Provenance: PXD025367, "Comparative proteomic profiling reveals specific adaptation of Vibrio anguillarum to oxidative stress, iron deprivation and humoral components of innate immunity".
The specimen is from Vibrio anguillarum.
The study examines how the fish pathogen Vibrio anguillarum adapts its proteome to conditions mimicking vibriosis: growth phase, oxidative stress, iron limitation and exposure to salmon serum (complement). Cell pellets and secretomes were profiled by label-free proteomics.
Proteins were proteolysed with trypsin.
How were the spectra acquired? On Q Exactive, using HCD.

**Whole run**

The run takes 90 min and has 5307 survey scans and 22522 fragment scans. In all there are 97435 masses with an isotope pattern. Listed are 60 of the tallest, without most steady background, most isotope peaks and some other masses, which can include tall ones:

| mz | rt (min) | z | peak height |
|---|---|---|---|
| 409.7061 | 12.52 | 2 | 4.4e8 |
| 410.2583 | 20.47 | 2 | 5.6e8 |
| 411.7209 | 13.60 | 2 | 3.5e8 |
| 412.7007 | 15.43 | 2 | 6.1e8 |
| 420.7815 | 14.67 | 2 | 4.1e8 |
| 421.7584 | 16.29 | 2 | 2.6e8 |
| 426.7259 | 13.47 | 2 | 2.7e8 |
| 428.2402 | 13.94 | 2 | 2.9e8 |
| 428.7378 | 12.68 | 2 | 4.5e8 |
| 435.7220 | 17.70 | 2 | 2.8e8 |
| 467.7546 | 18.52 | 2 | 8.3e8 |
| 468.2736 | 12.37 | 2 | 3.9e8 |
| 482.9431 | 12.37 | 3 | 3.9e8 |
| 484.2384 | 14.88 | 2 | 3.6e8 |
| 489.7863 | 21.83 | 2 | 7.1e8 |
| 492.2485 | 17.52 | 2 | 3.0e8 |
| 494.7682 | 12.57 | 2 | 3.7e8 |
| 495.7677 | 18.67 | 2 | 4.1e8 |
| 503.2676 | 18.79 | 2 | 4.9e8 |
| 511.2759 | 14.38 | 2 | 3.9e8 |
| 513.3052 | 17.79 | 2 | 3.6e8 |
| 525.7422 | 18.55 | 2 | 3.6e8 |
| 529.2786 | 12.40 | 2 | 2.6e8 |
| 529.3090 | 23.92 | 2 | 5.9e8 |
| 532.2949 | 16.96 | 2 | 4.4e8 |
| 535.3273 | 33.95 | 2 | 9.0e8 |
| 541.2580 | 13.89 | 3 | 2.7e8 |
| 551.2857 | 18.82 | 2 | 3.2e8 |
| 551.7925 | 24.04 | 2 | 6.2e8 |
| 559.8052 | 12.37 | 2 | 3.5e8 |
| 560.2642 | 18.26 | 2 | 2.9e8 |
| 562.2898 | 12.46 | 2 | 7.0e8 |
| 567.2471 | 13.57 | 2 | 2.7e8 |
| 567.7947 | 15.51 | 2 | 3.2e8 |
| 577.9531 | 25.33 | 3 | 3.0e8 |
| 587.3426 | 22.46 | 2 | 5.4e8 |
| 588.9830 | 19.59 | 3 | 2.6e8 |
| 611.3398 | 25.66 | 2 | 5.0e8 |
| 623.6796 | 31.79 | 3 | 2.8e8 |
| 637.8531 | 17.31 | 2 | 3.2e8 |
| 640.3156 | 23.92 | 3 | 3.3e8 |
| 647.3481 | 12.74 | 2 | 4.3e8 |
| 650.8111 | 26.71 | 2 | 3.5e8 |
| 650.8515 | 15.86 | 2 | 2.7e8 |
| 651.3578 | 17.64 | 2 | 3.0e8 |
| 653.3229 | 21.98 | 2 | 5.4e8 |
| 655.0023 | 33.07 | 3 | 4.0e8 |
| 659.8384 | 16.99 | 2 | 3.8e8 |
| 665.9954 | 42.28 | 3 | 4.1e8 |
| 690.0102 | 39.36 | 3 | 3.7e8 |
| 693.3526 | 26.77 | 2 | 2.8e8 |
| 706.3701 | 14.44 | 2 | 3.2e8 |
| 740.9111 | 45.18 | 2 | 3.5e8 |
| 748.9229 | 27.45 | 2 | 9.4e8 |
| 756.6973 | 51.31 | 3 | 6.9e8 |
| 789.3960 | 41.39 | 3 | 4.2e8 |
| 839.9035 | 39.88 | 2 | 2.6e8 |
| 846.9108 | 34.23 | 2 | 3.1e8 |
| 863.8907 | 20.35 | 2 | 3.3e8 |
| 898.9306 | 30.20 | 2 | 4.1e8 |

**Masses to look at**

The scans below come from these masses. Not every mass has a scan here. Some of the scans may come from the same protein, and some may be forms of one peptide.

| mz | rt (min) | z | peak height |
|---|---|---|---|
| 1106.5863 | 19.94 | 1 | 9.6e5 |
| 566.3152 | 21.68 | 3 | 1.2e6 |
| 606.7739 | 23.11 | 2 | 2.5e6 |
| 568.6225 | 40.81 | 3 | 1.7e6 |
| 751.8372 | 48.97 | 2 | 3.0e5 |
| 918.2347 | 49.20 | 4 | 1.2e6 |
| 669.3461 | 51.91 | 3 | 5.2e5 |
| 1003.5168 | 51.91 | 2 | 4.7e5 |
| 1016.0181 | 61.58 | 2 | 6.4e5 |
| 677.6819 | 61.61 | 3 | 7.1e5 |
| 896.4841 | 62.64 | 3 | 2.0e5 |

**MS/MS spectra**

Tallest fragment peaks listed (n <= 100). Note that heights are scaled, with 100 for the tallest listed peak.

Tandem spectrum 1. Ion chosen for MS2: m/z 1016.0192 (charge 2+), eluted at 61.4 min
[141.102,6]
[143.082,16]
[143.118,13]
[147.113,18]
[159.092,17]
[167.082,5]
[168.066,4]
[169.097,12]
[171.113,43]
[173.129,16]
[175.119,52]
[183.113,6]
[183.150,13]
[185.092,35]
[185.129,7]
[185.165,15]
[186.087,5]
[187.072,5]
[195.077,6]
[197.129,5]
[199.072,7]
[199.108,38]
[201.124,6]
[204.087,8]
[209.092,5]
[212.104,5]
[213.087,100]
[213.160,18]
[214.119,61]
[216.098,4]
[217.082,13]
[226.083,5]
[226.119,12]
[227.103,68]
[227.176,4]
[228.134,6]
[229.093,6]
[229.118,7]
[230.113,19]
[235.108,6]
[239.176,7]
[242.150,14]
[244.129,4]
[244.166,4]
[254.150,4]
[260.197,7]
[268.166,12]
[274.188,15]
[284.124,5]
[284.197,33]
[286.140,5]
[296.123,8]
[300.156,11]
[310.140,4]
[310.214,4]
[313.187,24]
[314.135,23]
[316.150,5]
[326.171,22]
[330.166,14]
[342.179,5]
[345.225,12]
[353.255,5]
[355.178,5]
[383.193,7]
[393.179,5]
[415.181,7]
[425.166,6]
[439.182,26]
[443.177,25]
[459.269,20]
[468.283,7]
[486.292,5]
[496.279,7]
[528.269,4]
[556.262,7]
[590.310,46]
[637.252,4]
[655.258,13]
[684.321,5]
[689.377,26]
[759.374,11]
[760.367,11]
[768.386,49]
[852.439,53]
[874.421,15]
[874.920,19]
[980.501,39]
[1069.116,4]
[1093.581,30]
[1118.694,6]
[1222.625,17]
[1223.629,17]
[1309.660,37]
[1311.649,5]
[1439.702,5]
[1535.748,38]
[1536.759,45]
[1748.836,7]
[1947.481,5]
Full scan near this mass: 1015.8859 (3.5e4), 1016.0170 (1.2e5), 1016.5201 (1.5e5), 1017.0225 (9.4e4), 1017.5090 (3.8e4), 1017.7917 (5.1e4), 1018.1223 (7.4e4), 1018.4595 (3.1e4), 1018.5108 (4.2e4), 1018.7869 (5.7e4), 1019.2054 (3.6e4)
Candidates, best first:
- IGLPDPESELQYVMNAVR [99%]
From: Uroporphyrinogen decarboxylase (hemE, A0AAW4B214)
Interpreted peaks: 175.119 = y1 | 274.188 = y2 | 345.225 = y3 | 459.269 = y4 | 590.310 = y5 | 689.377 = y6 | 852.439 = y7 | 980.501 = y8 | 1093.581 = y9 | 1222.625 = y10 | 1309.660 = y11 | 1535.748 = y13 | 768.386 = y13++ | 874.421 = y15++ | 171.113 = b2 | 284.197 = b3 | 496.279 = b5 | 759.374 = y13-H2O++ | 143.118 = a2 | 468.283 = a5 | 268.166 = internal GLP | 296.123 = internal PES-H2O | 310.140 = internal PDP | 314.135 = internal PES | 326.171 = internal LPD | 330.166 = internal SEL | 383.193 = internal GLPD | 439.182 = internal PDPE | 443.177 = internal PESE | 556.262 = internal PESEL | 655.258 = internal PDPESE | 684.321 = internal PESELQ | 874.920 = y15++ 13C | 1223.629 = y10 13C | 1536.759 = y13 13C

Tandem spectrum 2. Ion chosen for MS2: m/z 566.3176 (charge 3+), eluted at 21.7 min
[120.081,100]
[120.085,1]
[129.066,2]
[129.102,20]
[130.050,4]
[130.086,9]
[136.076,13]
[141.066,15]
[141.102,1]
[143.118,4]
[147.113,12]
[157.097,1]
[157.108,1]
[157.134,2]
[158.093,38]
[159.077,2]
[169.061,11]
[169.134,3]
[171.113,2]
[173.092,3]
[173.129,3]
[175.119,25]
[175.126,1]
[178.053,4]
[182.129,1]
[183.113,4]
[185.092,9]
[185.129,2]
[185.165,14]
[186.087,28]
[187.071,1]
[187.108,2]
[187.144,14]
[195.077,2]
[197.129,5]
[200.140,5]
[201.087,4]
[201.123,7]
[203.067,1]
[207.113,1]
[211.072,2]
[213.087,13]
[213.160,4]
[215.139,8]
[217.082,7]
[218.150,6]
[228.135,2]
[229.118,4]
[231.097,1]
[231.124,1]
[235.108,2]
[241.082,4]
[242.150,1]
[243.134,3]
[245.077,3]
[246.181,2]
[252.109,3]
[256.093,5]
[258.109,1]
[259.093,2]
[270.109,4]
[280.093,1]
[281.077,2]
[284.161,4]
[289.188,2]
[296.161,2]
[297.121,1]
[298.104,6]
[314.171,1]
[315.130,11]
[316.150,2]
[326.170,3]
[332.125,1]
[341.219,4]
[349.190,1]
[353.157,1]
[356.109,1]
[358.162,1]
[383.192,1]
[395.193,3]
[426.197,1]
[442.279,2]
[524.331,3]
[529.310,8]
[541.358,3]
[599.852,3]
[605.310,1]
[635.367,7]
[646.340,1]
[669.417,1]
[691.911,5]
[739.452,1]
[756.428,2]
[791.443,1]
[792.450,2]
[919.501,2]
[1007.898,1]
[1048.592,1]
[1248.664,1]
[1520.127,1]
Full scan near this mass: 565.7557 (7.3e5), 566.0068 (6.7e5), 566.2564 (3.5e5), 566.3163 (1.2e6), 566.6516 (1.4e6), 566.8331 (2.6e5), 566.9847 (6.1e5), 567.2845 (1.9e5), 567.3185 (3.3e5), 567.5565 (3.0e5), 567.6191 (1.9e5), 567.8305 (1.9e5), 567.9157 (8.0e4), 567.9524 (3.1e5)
Candidates, best first:
- NAELASEVTLQPLRR [99%]
From: Uroporphyrinogen decarboxylase (hemE, A0AAW4B214)
Interpreted peaks: 175.119 = y1 | 541.358 = y4 | 669.417 = y5 | 442.279 = y7++ | 599.852 = y10++ | 635.367 = y11++ | 691.911 = y12++ | 756.428 = y13++ | 186.087 = b2 | 315.130 = b3 | 157.108 = y1-H2O | 524.331 = y4-NH3 | 169.061 = b2-NH3 | 297.121 = b3-H2O | 298.104 = b3-NH3 | 158.093 = a2 | 296.161 = internal AEL-H2O | 314.171 = internal AEL | 316.150 = internal SEV

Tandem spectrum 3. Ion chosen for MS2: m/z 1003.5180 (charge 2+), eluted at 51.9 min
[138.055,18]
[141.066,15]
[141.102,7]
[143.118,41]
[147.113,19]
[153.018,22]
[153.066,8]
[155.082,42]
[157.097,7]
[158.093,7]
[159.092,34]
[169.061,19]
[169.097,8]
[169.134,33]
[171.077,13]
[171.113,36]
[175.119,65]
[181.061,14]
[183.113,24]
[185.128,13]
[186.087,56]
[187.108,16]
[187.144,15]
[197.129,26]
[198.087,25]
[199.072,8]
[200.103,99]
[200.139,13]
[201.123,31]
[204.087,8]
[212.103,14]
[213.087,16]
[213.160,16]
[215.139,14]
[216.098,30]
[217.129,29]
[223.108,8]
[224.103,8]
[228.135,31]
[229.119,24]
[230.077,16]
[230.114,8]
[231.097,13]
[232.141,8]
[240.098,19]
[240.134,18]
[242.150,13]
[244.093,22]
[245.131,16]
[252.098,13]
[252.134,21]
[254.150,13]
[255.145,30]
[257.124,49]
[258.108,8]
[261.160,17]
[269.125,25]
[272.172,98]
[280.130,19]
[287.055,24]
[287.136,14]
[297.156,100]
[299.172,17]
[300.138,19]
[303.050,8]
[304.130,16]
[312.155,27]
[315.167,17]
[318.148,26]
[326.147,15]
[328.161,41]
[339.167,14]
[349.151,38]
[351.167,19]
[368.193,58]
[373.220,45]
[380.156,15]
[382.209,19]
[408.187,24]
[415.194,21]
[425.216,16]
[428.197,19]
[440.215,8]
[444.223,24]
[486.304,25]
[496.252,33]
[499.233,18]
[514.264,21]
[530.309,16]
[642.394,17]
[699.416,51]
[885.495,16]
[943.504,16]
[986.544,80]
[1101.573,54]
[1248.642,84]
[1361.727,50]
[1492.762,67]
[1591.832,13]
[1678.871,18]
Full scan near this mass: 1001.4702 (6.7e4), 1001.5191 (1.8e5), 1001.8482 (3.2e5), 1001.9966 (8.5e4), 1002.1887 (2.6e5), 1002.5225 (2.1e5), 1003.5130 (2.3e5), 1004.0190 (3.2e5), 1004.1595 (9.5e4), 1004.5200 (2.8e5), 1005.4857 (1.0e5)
Candidates, best first:
- AGAQSVMIFDTWGGVLTPR [99%]
From: Uroporphyrinogen decarboxylase (hemE, A0AAW4B214)
Interpreted peaks: 175.119 = y1 | 272.172 = y2 | 373.220 = y3 | 486.304 = y4 | 642.394 = y6 | 699.416 = y7 | 885.495 = y8 | 986.544 = y9 | 1101.573 = y10 | 1248.642 = y11 | 1361.727 = y12 | 1492.762 = y13 | 1591.832 = y14 | 1678.871 = y15 | 200.103 = b3 | 328.161 = b4 | 415.194 = b5 | 514.264 = b6 | 158.093 = y1-NH3 | 255.145 = y2-NH3 | 496.252 = b6-H2O | 257.124 = internal GAQ | 269.125 = internal AQS-H2O | 287.136 = internal AQS | 297.156 = internal QSV-H2O | 300.138 = internal SVM-H2O | 315.167 = internal QSV | 318.148 = internal SVM | 159.092 = imm W

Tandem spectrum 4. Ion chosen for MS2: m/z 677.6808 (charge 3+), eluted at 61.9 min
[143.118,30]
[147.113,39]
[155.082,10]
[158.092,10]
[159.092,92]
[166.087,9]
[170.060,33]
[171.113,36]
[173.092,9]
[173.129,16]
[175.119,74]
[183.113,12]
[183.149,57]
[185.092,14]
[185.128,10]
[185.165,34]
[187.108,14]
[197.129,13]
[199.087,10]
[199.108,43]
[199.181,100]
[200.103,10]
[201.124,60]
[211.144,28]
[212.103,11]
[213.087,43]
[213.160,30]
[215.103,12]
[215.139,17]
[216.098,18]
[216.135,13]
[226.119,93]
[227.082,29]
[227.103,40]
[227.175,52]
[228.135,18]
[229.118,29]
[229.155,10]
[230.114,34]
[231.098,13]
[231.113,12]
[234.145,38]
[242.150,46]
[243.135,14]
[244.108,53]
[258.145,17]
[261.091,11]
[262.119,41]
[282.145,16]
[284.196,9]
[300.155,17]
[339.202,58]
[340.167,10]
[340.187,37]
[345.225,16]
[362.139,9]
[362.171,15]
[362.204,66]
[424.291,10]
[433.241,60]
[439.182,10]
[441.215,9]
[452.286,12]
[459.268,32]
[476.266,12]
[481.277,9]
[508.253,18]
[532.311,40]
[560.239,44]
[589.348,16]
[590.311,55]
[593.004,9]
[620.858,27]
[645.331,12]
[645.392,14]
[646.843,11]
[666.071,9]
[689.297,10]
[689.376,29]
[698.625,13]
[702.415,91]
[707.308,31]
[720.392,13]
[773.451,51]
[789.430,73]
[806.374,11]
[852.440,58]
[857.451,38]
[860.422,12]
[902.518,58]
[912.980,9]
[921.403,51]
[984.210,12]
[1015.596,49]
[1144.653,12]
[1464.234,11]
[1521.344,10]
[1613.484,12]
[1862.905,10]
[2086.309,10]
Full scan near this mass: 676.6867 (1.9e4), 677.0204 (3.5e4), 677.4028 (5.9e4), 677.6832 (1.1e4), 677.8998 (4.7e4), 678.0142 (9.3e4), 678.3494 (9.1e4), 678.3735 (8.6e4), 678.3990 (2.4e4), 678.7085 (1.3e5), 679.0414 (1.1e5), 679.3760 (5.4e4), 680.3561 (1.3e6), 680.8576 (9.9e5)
Same neutral mass as scan 1, in a different charge state and at about the same time. Recurring here: scan 1's b2, b3, y1, y3, y4, y5, y6 and y7.
Candidates, best first:
- IGLPDPESELQYVMNAVR [90%]
From: Uroporphyrinogen decarboxylase (hemE, A0AAW4B214)
Interpreted peaks: 175.119 = y1 | 345.225 = y3 | 459.268 = y4 | 590.311 = y5 | 689.376 = y6 | 852.440 = y7 | 171.113 = b2 | 284.196 = b3 | 158.092 = y1-NH3 | 143.118 = a2

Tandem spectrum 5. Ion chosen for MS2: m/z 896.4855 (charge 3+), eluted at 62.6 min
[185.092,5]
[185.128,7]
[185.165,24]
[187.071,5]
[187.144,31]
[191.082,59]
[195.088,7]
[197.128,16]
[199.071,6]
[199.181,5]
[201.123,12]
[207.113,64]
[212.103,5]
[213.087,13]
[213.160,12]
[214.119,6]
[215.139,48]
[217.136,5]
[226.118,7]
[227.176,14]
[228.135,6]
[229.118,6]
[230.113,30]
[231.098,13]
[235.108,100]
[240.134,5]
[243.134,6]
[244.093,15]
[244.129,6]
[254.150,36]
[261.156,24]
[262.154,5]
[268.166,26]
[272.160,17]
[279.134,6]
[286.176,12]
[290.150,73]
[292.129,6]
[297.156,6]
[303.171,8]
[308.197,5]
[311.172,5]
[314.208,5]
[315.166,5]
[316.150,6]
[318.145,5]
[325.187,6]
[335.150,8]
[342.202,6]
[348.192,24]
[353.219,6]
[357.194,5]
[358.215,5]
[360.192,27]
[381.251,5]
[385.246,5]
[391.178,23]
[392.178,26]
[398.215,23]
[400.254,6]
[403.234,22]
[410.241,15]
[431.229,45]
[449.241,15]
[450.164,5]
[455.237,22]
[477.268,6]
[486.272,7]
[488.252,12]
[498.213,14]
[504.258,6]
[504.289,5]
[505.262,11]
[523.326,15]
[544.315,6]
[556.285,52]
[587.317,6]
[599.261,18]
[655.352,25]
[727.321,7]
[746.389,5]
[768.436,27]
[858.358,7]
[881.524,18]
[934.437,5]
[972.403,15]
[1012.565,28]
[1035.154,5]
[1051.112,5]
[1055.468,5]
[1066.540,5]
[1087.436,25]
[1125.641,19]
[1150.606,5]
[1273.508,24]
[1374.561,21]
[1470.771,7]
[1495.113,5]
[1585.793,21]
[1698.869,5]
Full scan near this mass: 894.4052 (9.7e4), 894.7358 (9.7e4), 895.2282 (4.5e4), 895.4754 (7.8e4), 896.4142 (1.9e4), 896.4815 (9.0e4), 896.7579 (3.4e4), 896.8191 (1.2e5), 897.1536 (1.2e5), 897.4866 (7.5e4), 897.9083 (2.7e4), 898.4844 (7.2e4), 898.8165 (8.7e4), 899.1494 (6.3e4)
Candidates, best first:
- YALTIGVGTLLDSEEIMILVTGHNK [99%]
From: Glucosamine-6-phosphate deaminase (nagB, A0ABD4QPT1)
Interpreted peaks: 261.156 = y2 | 398.215 = y3 | 455.237 = y4 | 556.285 = y5 | 655.352 = y6 | 768.436 = y7 | 881.524 = y8 | 1012.565 = y9 | 1125.641 = y10 | 1470.771 = y13 | 1585.793 = y14 | 1698.869 = y15 | 235.108 = b2 | 348.192 = b3 | 449.241 = b4 | 244.129 = y2-NH3 | 431.229 = b4-H2O | 544.315 = b5-H2O | 207.113 = a2 | 214.119 = internal GVG | 254.150 = internal TIG-H2O | 268.166 = internal ALT-H2O | 272.160 = internal TIG | 286.176 = internal ALT | 314.208 = internal LVT | 315.166 = internal GVGT | 316.150 = internal LDS | 342.202 = internal LLD | 358.215 = internal IMI | 385.246 = internal LTIG

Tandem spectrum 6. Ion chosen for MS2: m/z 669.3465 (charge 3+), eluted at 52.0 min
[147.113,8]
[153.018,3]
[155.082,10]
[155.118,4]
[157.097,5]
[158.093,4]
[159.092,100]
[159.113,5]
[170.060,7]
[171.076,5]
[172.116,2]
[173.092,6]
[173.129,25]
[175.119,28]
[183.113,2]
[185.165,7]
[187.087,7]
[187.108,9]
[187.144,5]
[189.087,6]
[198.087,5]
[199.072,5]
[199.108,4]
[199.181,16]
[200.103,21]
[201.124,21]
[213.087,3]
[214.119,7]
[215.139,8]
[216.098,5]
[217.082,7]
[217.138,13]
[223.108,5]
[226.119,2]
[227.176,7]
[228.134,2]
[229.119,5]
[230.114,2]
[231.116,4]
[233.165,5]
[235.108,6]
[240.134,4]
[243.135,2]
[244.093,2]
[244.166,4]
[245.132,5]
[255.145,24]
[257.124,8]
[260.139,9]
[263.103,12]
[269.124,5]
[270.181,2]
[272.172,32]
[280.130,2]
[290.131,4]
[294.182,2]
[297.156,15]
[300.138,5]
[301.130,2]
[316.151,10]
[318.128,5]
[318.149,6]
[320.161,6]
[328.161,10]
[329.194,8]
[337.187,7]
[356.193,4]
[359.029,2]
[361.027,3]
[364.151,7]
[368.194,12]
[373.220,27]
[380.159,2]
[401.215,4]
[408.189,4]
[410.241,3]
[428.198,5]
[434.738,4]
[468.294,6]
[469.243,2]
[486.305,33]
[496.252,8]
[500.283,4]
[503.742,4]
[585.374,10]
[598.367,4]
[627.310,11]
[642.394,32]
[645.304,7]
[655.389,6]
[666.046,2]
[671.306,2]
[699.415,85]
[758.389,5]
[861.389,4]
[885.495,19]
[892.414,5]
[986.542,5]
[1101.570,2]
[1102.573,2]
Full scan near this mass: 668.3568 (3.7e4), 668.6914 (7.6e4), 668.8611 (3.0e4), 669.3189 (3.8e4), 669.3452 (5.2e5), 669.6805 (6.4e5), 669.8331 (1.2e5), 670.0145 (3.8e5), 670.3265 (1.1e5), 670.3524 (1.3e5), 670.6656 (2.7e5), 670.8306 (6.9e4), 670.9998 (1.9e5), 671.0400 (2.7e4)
The same neutral mass as scan 3, in a different charge state and at about the same time. Shared peaks include scan 3's y2, y3, y4, y6, y7, y8, y9 and y10.
Candidates, best first:
- AGAQSVMIFDTWGGVLTPR [99%]
From: Uroporphyrinogen decarboxylase (hemE, A0AAW4B214)
Interpreted peaks: 175.119 = y1 | 272.172 = y2 | 373.220 = y3 | 486.305 = y4 | 585.374 = y5 | 642.394 = y6 | 699.415 = y7 | 885.495 = y8 | 986.542 = y9 | 1101.570 = y10 | 200.103 = b3 | 328.161 = b4 | 645.304 = b7 | 758.389 = b8 | 158.093 = y1-NH3 | 255.145 = y2-NH3 | 356.193 = y3-NH3 | 468.294 = y4-H2O | 434.738 = y8-NH3++ | 496.252 = b6-H2O | 157.097 = internal GV | 159.113 = internal SV-CO | 187.108 = internal SV | 187.144 = internal LT-CO | 189.087 = internal DT-CO | 198.087 = internal QS-H2O | 199.072 = internal DT-H2O | 199.108 = internal TP | 214.119 = internal GGV | 215.139 = internal LT | 216.098 = internal QS | 217.082 = internal DT | 217.138 = internal MI-CO | 231.116 = internal VM | 235.108 = internal FD-CO | 245.132 = internal MI | 257.124 = internal GAQ | 263.103 = internal FD | 270.181 = internal GVL | 300.138 = internal SVM-H2O | 301.130 = internal WGG | 318.149 = internal SVM | 364.151 = internal FDT | 159.092 = imm W | 1102.573 = y10 13C

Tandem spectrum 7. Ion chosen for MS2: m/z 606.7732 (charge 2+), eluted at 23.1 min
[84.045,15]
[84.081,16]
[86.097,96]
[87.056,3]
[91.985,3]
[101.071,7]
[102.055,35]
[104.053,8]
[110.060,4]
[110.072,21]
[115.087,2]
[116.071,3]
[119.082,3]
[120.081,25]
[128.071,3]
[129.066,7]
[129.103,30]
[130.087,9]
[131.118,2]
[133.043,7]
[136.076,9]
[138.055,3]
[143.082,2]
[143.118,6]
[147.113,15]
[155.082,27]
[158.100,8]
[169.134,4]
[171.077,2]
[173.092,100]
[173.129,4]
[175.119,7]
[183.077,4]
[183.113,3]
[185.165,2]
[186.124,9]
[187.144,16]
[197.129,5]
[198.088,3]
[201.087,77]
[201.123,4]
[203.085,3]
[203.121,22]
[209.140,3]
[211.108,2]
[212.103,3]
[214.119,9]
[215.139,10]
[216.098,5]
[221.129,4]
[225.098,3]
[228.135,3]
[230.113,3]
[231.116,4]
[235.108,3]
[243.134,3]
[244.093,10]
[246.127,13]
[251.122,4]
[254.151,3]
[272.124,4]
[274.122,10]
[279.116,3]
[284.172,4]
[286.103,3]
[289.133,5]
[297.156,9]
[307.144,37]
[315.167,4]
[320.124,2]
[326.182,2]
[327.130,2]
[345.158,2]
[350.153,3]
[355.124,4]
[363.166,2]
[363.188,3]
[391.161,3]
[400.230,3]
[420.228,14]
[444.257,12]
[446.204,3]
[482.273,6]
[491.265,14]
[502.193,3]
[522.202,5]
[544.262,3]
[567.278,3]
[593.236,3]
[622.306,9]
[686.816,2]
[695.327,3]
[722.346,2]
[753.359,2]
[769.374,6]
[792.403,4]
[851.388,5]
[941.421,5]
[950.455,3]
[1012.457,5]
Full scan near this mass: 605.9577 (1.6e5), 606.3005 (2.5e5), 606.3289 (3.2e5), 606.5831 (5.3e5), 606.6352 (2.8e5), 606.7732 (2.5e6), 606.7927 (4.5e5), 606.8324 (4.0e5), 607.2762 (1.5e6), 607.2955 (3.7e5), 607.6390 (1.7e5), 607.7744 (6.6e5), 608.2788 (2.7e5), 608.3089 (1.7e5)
Candidates, best first:
- AEAGDFMALC[Carbamidomethyl]K [99%]
From: Uroporphyrinogen decarboxylase (hemE, A0AAW4B214)
Interpreted peaks: 147.113 = y1 | 307.144 = y2 | 420.228 = y3 | 491.265 = y4 | 622.306 = y5 | 769.374 = y6 | 941.421 = y8 | 1012.457 = y9 | 201.087 = b2 | 272.124 = b3 | 129.103 = y1-H2O | 130.087 = y1-NH3 | 289.133 = y2-H2O | 183.077 = b2-H2O | 173.092 = a2 | 101.071 = internal AG-CO | 129.066 = internal AG | 203.085 = internal MA | 244.093 = internal AGD | 246.127 = internal LC[Carbamidomethyl]-CO | 251.122 = internal FM-CO | 274.122 = internal LC[Carbamidomethyl] | 279.116 = internal FM | 320.124 = internal GDF | 345.158 = internal ALC[Carbamidomethyl] | 350.153 = internal FMA | 391.161 = internal AGDF | 84.045 = imm E-H2O | 84.081 = imm K-NH3 | 86.097 = imm L/I | 102.055 = imm E | 104.053 = imm M | 120.081 = imm F | 133.043 = imm C(cam)

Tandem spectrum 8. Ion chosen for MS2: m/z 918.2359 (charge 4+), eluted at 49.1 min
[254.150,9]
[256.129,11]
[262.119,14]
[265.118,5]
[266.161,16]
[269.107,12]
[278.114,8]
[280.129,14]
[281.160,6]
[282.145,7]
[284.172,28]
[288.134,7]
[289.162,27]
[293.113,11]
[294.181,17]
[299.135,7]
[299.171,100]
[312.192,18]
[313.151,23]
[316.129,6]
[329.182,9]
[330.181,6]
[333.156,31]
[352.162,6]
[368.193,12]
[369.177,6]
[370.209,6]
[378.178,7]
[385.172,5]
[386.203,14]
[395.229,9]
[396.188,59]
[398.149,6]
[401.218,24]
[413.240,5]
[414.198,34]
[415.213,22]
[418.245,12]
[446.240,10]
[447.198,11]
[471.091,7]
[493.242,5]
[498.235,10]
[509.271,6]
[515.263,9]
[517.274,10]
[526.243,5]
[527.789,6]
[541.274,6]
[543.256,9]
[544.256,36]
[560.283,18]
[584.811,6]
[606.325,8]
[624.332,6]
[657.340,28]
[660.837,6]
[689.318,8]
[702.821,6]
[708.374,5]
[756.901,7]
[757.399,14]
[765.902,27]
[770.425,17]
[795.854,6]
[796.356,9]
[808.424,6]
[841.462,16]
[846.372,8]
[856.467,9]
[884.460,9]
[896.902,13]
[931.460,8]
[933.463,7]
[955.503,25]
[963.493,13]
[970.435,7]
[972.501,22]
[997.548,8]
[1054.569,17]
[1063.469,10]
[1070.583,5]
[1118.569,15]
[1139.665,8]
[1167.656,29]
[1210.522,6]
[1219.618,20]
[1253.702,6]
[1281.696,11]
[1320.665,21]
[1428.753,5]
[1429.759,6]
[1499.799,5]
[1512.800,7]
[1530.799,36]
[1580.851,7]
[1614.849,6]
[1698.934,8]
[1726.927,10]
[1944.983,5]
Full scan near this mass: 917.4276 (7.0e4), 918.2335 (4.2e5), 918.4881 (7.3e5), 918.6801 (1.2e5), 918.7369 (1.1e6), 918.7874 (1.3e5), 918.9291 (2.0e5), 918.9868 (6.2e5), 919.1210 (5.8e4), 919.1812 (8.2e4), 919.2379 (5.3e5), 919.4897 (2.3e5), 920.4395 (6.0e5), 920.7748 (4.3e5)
Candidates, best first:
- INAFNPTADRPFVLGLPTGGTPLTTYNALIEMHK [90%]
From: Glucosamine-6-phosphate deaminase (nagB, A0ABD4QPT1)
Interpreted peaks: 284.172 = y2 | 415.213 = y3 | 544.256 = y4 | 770.425 = y6 | 841.462 = y7 | 281.160 = y7+++ | 955.503 = y8 | 1118.569 = y9 | 1219.618 = y10 | 1320.665 = y11 | 660.837 = y11++ | 1530.799 = y13 | 765.902 = y13++ | 972.501 = y18++ | 299.171 = b3 | 446.240 = b4 | 560.283 = b5 | 657.340 = b6 | 1726.927 = b16 | 266.161 = y2-H2O | 526.243 = y4-H2O | 708.374 = y12-H2O++ | 1512.800 = y13-H2O | 756.901 = y13-H2O++ | 757.399 = y13-NH3++ | 963.493 = y18-H2O++ | 282.145 = b3-NH3 | 543.256 = b5-NH3 | 418.245 = a4 | 1698.934 = a16 | 256.129 = internal PTG | 262.119 = internal FN | 265.118 = internal TY | 269.107 = internal MH | 278.114 = internal YN | 294.181 = internal LPT-H2O | 312.192 = internal LPT | 313.151 = internal NPT | 333.156 = internal NAF | 385.172 = internal PTAD | 398.149 = internal EMH | 413.240 = internal TPLT | 414.198 = internal PTGGT | 447.198 = internal NAFN | 541.274 = internal PTADR

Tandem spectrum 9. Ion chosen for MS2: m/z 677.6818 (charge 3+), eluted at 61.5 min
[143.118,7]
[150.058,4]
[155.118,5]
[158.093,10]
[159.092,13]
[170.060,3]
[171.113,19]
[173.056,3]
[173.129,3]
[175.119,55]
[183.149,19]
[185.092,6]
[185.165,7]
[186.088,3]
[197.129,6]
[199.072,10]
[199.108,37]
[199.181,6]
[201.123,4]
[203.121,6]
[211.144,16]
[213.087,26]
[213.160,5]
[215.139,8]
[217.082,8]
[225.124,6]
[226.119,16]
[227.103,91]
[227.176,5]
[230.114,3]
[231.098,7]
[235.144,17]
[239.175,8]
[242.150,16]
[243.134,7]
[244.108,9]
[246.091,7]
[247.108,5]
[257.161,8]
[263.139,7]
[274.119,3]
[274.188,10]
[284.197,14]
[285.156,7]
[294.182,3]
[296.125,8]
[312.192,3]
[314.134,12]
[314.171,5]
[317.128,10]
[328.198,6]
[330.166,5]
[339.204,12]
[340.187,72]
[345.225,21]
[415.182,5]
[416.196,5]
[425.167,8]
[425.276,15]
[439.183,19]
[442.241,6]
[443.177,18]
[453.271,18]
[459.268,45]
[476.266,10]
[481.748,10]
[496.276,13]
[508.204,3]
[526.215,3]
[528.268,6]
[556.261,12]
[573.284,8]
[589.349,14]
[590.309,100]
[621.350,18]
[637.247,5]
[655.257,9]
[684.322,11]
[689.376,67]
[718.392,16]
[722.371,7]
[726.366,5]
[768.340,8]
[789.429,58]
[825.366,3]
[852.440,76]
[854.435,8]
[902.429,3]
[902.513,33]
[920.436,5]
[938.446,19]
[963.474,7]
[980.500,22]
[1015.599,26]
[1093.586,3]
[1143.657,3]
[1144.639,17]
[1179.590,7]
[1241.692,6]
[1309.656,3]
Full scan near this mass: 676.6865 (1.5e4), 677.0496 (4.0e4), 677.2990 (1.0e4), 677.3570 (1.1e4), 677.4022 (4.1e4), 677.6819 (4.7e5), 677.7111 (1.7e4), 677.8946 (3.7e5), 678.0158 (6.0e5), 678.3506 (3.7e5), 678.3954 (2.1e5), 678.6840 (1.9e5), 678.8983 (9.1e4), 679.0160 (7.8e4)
The same neutral mass as scan 1, at another charge and at about the same time. Shared peaks include scan 1's y3, y4, y5, y6, y7, y8, y9 and y11.
Candidates, best first:
- IGLPDPESELQYVMNAVR [99%]
From: Uroporphyrinogen decarboxylase (hemE, A0AAW4B214)
Interpreted peaks: 175.119 = y1 | 274.188 = y2 | 345.225 = y3 | 459.268 = y4 | 590.309 = y5 | 689.376 = y6 | 852.440 = y7 | 980.500 = y8 | 1093.586 = y9 | 1309.656 = y11 | 171.113 = b2 | 284.197 = b3 | 496.276 = b5 | 722.371 = b7 | 938.446 = b9 | 1179.590 = b11 | 158.093 = y1-NH3 | 257.161 = y2-NH3 | 328.198 = y3-NH3 | 442.241 = y4-NH3 | 573.284 = y5-NH3 | 963.474 = y8-NH3 | 920.436 = b9-H2O | 143.118 = a2 | 285.156 = internal NAV | 296.125 = internal PES-H2O | 314.134 = internal PES | 317.128 = internal MNA | 330.166 = internal SEL | 416.196 = internal VMNA | 439.183 = internal PDPE | 443.177 = internal PESE | 526.215 = internal PDPES | 556.261 = internal PESEL | 655.257 = internal PDPESE | 684.322 = internal PESELQ

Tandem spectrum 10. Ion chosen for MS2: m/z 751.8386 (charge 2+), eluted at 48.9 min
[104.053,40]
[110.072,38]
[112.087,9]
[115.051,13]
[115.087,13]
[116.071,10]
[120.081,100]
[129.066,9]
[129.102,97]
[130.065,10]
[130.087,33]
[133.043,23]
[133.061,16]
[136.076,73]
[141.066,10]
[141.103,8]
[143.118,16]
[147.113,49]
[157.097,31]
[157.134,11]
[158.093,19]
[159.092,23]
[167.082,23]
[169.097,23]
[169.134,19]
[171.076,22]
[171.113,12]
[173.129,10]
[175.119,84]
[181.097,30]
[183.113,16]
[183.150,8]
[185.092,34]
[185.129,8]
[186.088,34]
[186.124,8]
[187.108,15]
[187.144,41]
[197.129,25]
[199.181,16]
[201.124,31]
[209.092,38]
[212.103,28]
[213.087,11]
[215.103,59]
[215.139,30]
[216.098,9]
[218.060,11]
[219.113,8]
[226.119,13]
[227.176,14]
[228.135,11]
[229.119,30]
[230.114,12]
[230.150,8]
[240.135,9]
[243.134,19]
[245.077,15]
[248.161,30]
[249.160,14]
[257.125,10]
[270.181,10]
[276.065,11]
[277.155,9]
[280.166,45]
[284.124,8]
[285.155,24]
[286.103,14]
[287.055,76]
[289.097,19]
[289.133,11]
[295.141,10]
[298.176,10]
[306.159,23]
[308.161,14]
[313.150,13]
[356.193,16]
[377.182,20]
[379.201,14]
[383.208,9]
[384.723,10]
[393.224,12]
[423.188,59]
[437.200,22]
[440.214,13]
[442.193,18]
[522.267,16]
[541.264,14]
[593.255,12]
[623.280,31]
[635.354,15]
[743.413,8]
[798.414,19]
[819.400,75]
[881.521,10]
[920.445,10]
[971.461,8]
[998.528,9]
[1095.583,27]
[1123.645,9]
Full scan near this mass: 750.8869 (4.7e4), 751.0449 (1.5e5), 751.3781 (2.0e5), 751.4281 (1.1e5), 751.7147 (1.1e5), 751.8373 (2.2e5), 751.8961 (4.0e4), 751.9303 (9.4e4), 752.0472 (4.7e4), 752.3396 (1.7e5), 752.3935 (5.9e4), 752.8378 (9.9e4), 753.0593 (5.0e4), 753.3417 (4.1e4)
Candidates, best first:
- [Gln->pyro-Glu]-QPVDC[Carbamidomethyl]TPVWMMR [99%]
From: Uroporphyrinogen decarboxylase (hemE, A0AAW4B214)
Interpreted peaks: 175.119 = y1 | 306.159 = y2 | 437.200 = y3 | 623.280 = y4 | 819.400 = y6 | 920.445 = y7 | 209.092 = b2 | 308.161 = b3 | 423.188 = b4 | 158.093 = y1-NH3 | 289.133 = y2-NH3 | 181.097 = a2 | 280.166 = a3 | 298.176 = internal TPV | 383.208 = internal PVW | 104.053 = imm M | 112.087 = imm R-NH3 | 133.043 = imm C(cam) | 159.092 = imm W

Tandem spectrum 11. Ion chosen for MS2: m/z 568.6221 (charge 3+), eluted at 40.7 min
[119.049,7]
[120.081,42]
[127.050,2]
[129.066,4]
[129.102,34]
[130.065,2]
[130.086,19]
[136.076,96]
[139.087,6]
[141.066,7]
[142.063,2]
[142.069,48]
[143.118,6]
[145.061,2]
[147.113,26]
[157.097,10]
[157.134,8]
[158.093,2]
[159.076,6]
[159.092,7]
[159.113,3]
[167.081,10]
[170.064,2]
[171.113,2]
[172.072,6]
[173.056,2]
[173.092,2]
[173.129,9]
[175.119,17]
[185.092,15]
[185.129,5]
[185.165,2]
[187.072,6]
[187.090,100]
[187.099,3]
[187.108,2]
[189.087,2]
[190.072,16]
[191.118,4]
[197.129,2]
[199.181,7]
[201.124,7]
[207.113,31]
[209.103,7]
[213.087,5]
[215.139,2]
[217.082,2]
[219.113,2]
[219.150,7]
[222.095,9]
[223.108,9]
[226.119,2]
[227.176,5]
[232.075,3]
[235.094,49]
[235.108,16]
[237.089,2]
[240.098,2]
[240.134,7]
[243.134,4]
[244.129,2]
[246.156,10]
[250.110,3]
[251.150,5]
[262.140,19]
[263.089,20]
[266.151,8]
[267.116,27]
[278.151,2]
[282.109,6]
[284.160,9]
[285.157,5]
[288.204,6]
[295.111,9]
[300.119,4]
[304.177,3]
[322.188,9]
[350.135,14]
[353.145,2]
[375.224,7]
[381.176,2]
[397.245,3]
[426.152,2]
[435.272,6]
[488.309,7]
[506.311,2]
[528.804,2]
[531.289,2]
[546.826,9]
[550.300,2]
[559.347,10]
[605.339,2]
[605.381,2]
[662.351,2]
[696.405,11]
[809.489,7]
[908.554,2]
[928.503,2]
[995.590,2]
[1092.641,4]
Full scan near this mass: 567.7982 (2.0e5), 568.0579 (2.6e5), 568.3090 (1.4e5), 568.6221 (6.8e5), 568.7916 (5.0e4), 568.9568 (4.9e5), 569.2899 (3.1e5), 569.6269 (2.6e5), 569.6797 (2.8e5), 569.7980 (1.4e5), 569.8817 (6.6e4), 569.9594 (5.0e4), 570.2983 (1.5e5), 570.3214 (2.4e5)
Candidates, best first:
- MMYADPSVLHALLDK [99%]
From: Uroporphyrinogen decarboxylase (hemE, A0AAW4B214)
Interpreted peaks: 147.113 = y1 | 262.140 = y2 | 375.224 = y3 | 488.309 = y4 | 559.347 = y5 | 696.405 = y6 | 809.489 = y7 | 908.554 = y8 | 995.590 = y9 | 1092.641 = y10 | 546.826 = y10++ | 263.089 = b2 | 426.152 = b3 | 129.102 = y1-H2O | 130.086 = y1-NH3 | 244.129 = y2-H2O | 235.094 = a2 | 266.151 = internal PSV-H2O | 282.109 = internal DPS-H2O | 284.160 = internal PSV | 300.119 = internal DPS | 322.188 = internal LHA | 350.135 = internal YAD | 397.245 = internal PSVL | 435.272 = internal LHAL | 605.339 = internal PSVLHA | 136.076 = imm Y

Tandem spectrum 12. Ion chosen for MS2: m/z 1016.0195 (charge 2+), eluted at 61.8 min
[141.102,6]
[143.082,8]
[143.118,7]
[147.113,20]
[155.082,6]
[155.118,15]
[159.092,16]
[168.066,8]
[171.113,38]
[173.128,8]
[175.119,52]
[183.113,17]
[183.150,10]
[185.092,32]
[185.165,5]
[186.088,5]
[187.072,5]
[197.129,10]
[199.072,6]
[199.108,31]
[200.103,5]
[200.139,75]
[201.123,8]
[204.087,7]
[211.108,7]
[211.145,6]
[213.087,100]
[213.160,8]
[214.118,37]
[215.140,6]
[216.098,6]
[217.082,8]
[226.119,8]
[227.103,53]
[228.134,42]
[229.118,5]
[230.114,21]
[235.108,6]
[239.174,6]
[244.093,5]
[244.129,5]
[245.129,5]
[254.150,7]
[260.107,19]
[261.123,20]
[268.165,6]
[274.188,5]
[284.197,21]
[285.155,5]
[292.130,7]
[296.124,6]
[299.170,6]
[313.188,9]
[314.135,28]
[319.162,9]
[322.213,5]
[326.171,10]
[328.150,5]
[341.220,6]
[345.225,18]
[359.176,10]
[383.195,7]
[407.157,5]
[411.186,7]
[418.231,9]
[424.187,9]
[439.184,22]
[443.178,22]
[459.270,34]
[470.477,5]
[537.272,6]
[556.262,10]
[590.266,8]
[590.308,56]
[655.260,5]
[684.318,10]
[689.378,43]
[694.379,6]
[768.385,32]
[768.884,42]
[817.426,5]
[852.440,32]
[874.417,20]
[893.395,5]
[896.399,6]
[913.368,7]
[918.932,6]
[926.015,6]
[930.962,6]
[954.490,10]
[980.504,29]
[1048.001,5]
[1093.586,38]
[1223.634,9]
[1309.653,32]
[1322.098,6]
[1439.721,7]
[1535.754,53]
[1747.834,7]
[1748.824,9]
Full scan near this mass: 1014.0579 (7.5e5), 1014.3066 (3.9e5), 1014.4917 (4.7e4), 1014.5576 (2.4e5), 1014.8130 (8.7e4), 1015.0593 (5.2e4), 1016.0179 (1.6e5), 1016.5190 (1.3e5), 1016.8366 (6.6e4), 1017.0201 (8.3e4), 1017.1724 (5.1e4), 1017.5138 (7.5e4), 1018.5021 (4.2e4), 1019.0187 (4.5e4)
Same precursor as scan 1 and at about the same time. The peaks in common include that scan's y6, y7, y8, y9, y11, y13, y13++ and y15++.
Candidates, best first:
- IGLPDPESELQYVMNAVR [99%]
From: Uroporphyrinogen decarboxylase (hemE, A0AAW4B214)
Interpreted peaks: 175.119 = y1 | 274.188 = y2 | 345.225 = y3 | 459.270 = y4 | 590.308 = y5 | 689.378 = y6 | 852.440 = y7 | 980.504 = y8 | 1093.586 = y9 | 1309.653 = y11 | 1535.754 = y13 | 768.385 = y13++ | 1747.834 = y15 | 874.417 = y15++ | 930.962 = y16++ | 171.113 = b2 | 284.197 = b3 | 143.118 = a2 | 268.165 = internal GLP | 285.155 = internal NAV | 296.124 = internal PES-H2O | 314.135 = internal PES | 326.171 = internal LPD | 383.195 = internal GLPD | 439.184 = internal PDPE | 443.178 = internal PESE | 556.262 = internal PESEL | 655.260 = internal PDPESE | 684.318 = internal PESELQ | 768.884 = y13++ 13C | 1748.824 = y15 13C

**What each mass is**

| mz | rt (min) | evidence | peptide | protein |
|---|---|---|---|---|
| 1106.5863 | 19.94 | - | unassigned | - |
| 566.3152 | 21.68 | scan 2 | NAELASEVTLQPLRR | hemE |
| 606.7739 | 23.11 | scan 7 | AEAGDFMALC[Carbamidomethyl]K | hemE |
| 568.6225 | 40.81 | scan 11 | MMYADPSVLHALLDK | hemE |
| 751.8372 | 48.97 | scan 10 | [Gln->pyro-Glu]-QPVDC[Carbamidomethyl]TPVWMMR | hemE |
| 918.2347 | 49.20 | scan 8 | INAFNPTADRPFVLGLPTGGTPLTTYNALIEMHK | nagB |
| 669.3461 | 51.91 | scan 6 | AGAQSVMIFDTWGGVLTPR | hemE |
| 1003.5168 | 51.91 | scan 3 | AGAQSVMIFDTWGGVLTPR | hemE |
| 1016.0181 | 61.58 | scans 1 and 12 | IGLPDPESELQYVMNAVR | hemE |
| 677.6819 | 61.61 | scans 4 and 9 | IGLPDPESELQYVMNAVR | hemE |
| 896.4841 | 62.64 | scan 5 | YALTIGVGTLLDSEEIMILVTGHNK | nagB |

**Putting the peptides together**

- Scans 1, 2, 3, 4, 6, 7, 9, 10, 11 and 12: 6 peptides of Uroporphyrinogen decarboxylase (hemE, A0AAW4B214). These scans cover residues 16-27, 41-66, 112-129, 170-184 and 199-217 of its 355 residues.
- Scans 5 and 8: 2 peptides of Glucosamine-6-phosphate deaminase (nagB, A0ABD4QPT1). These scans cover residues 24-57 and 184-208 of its 266 residues.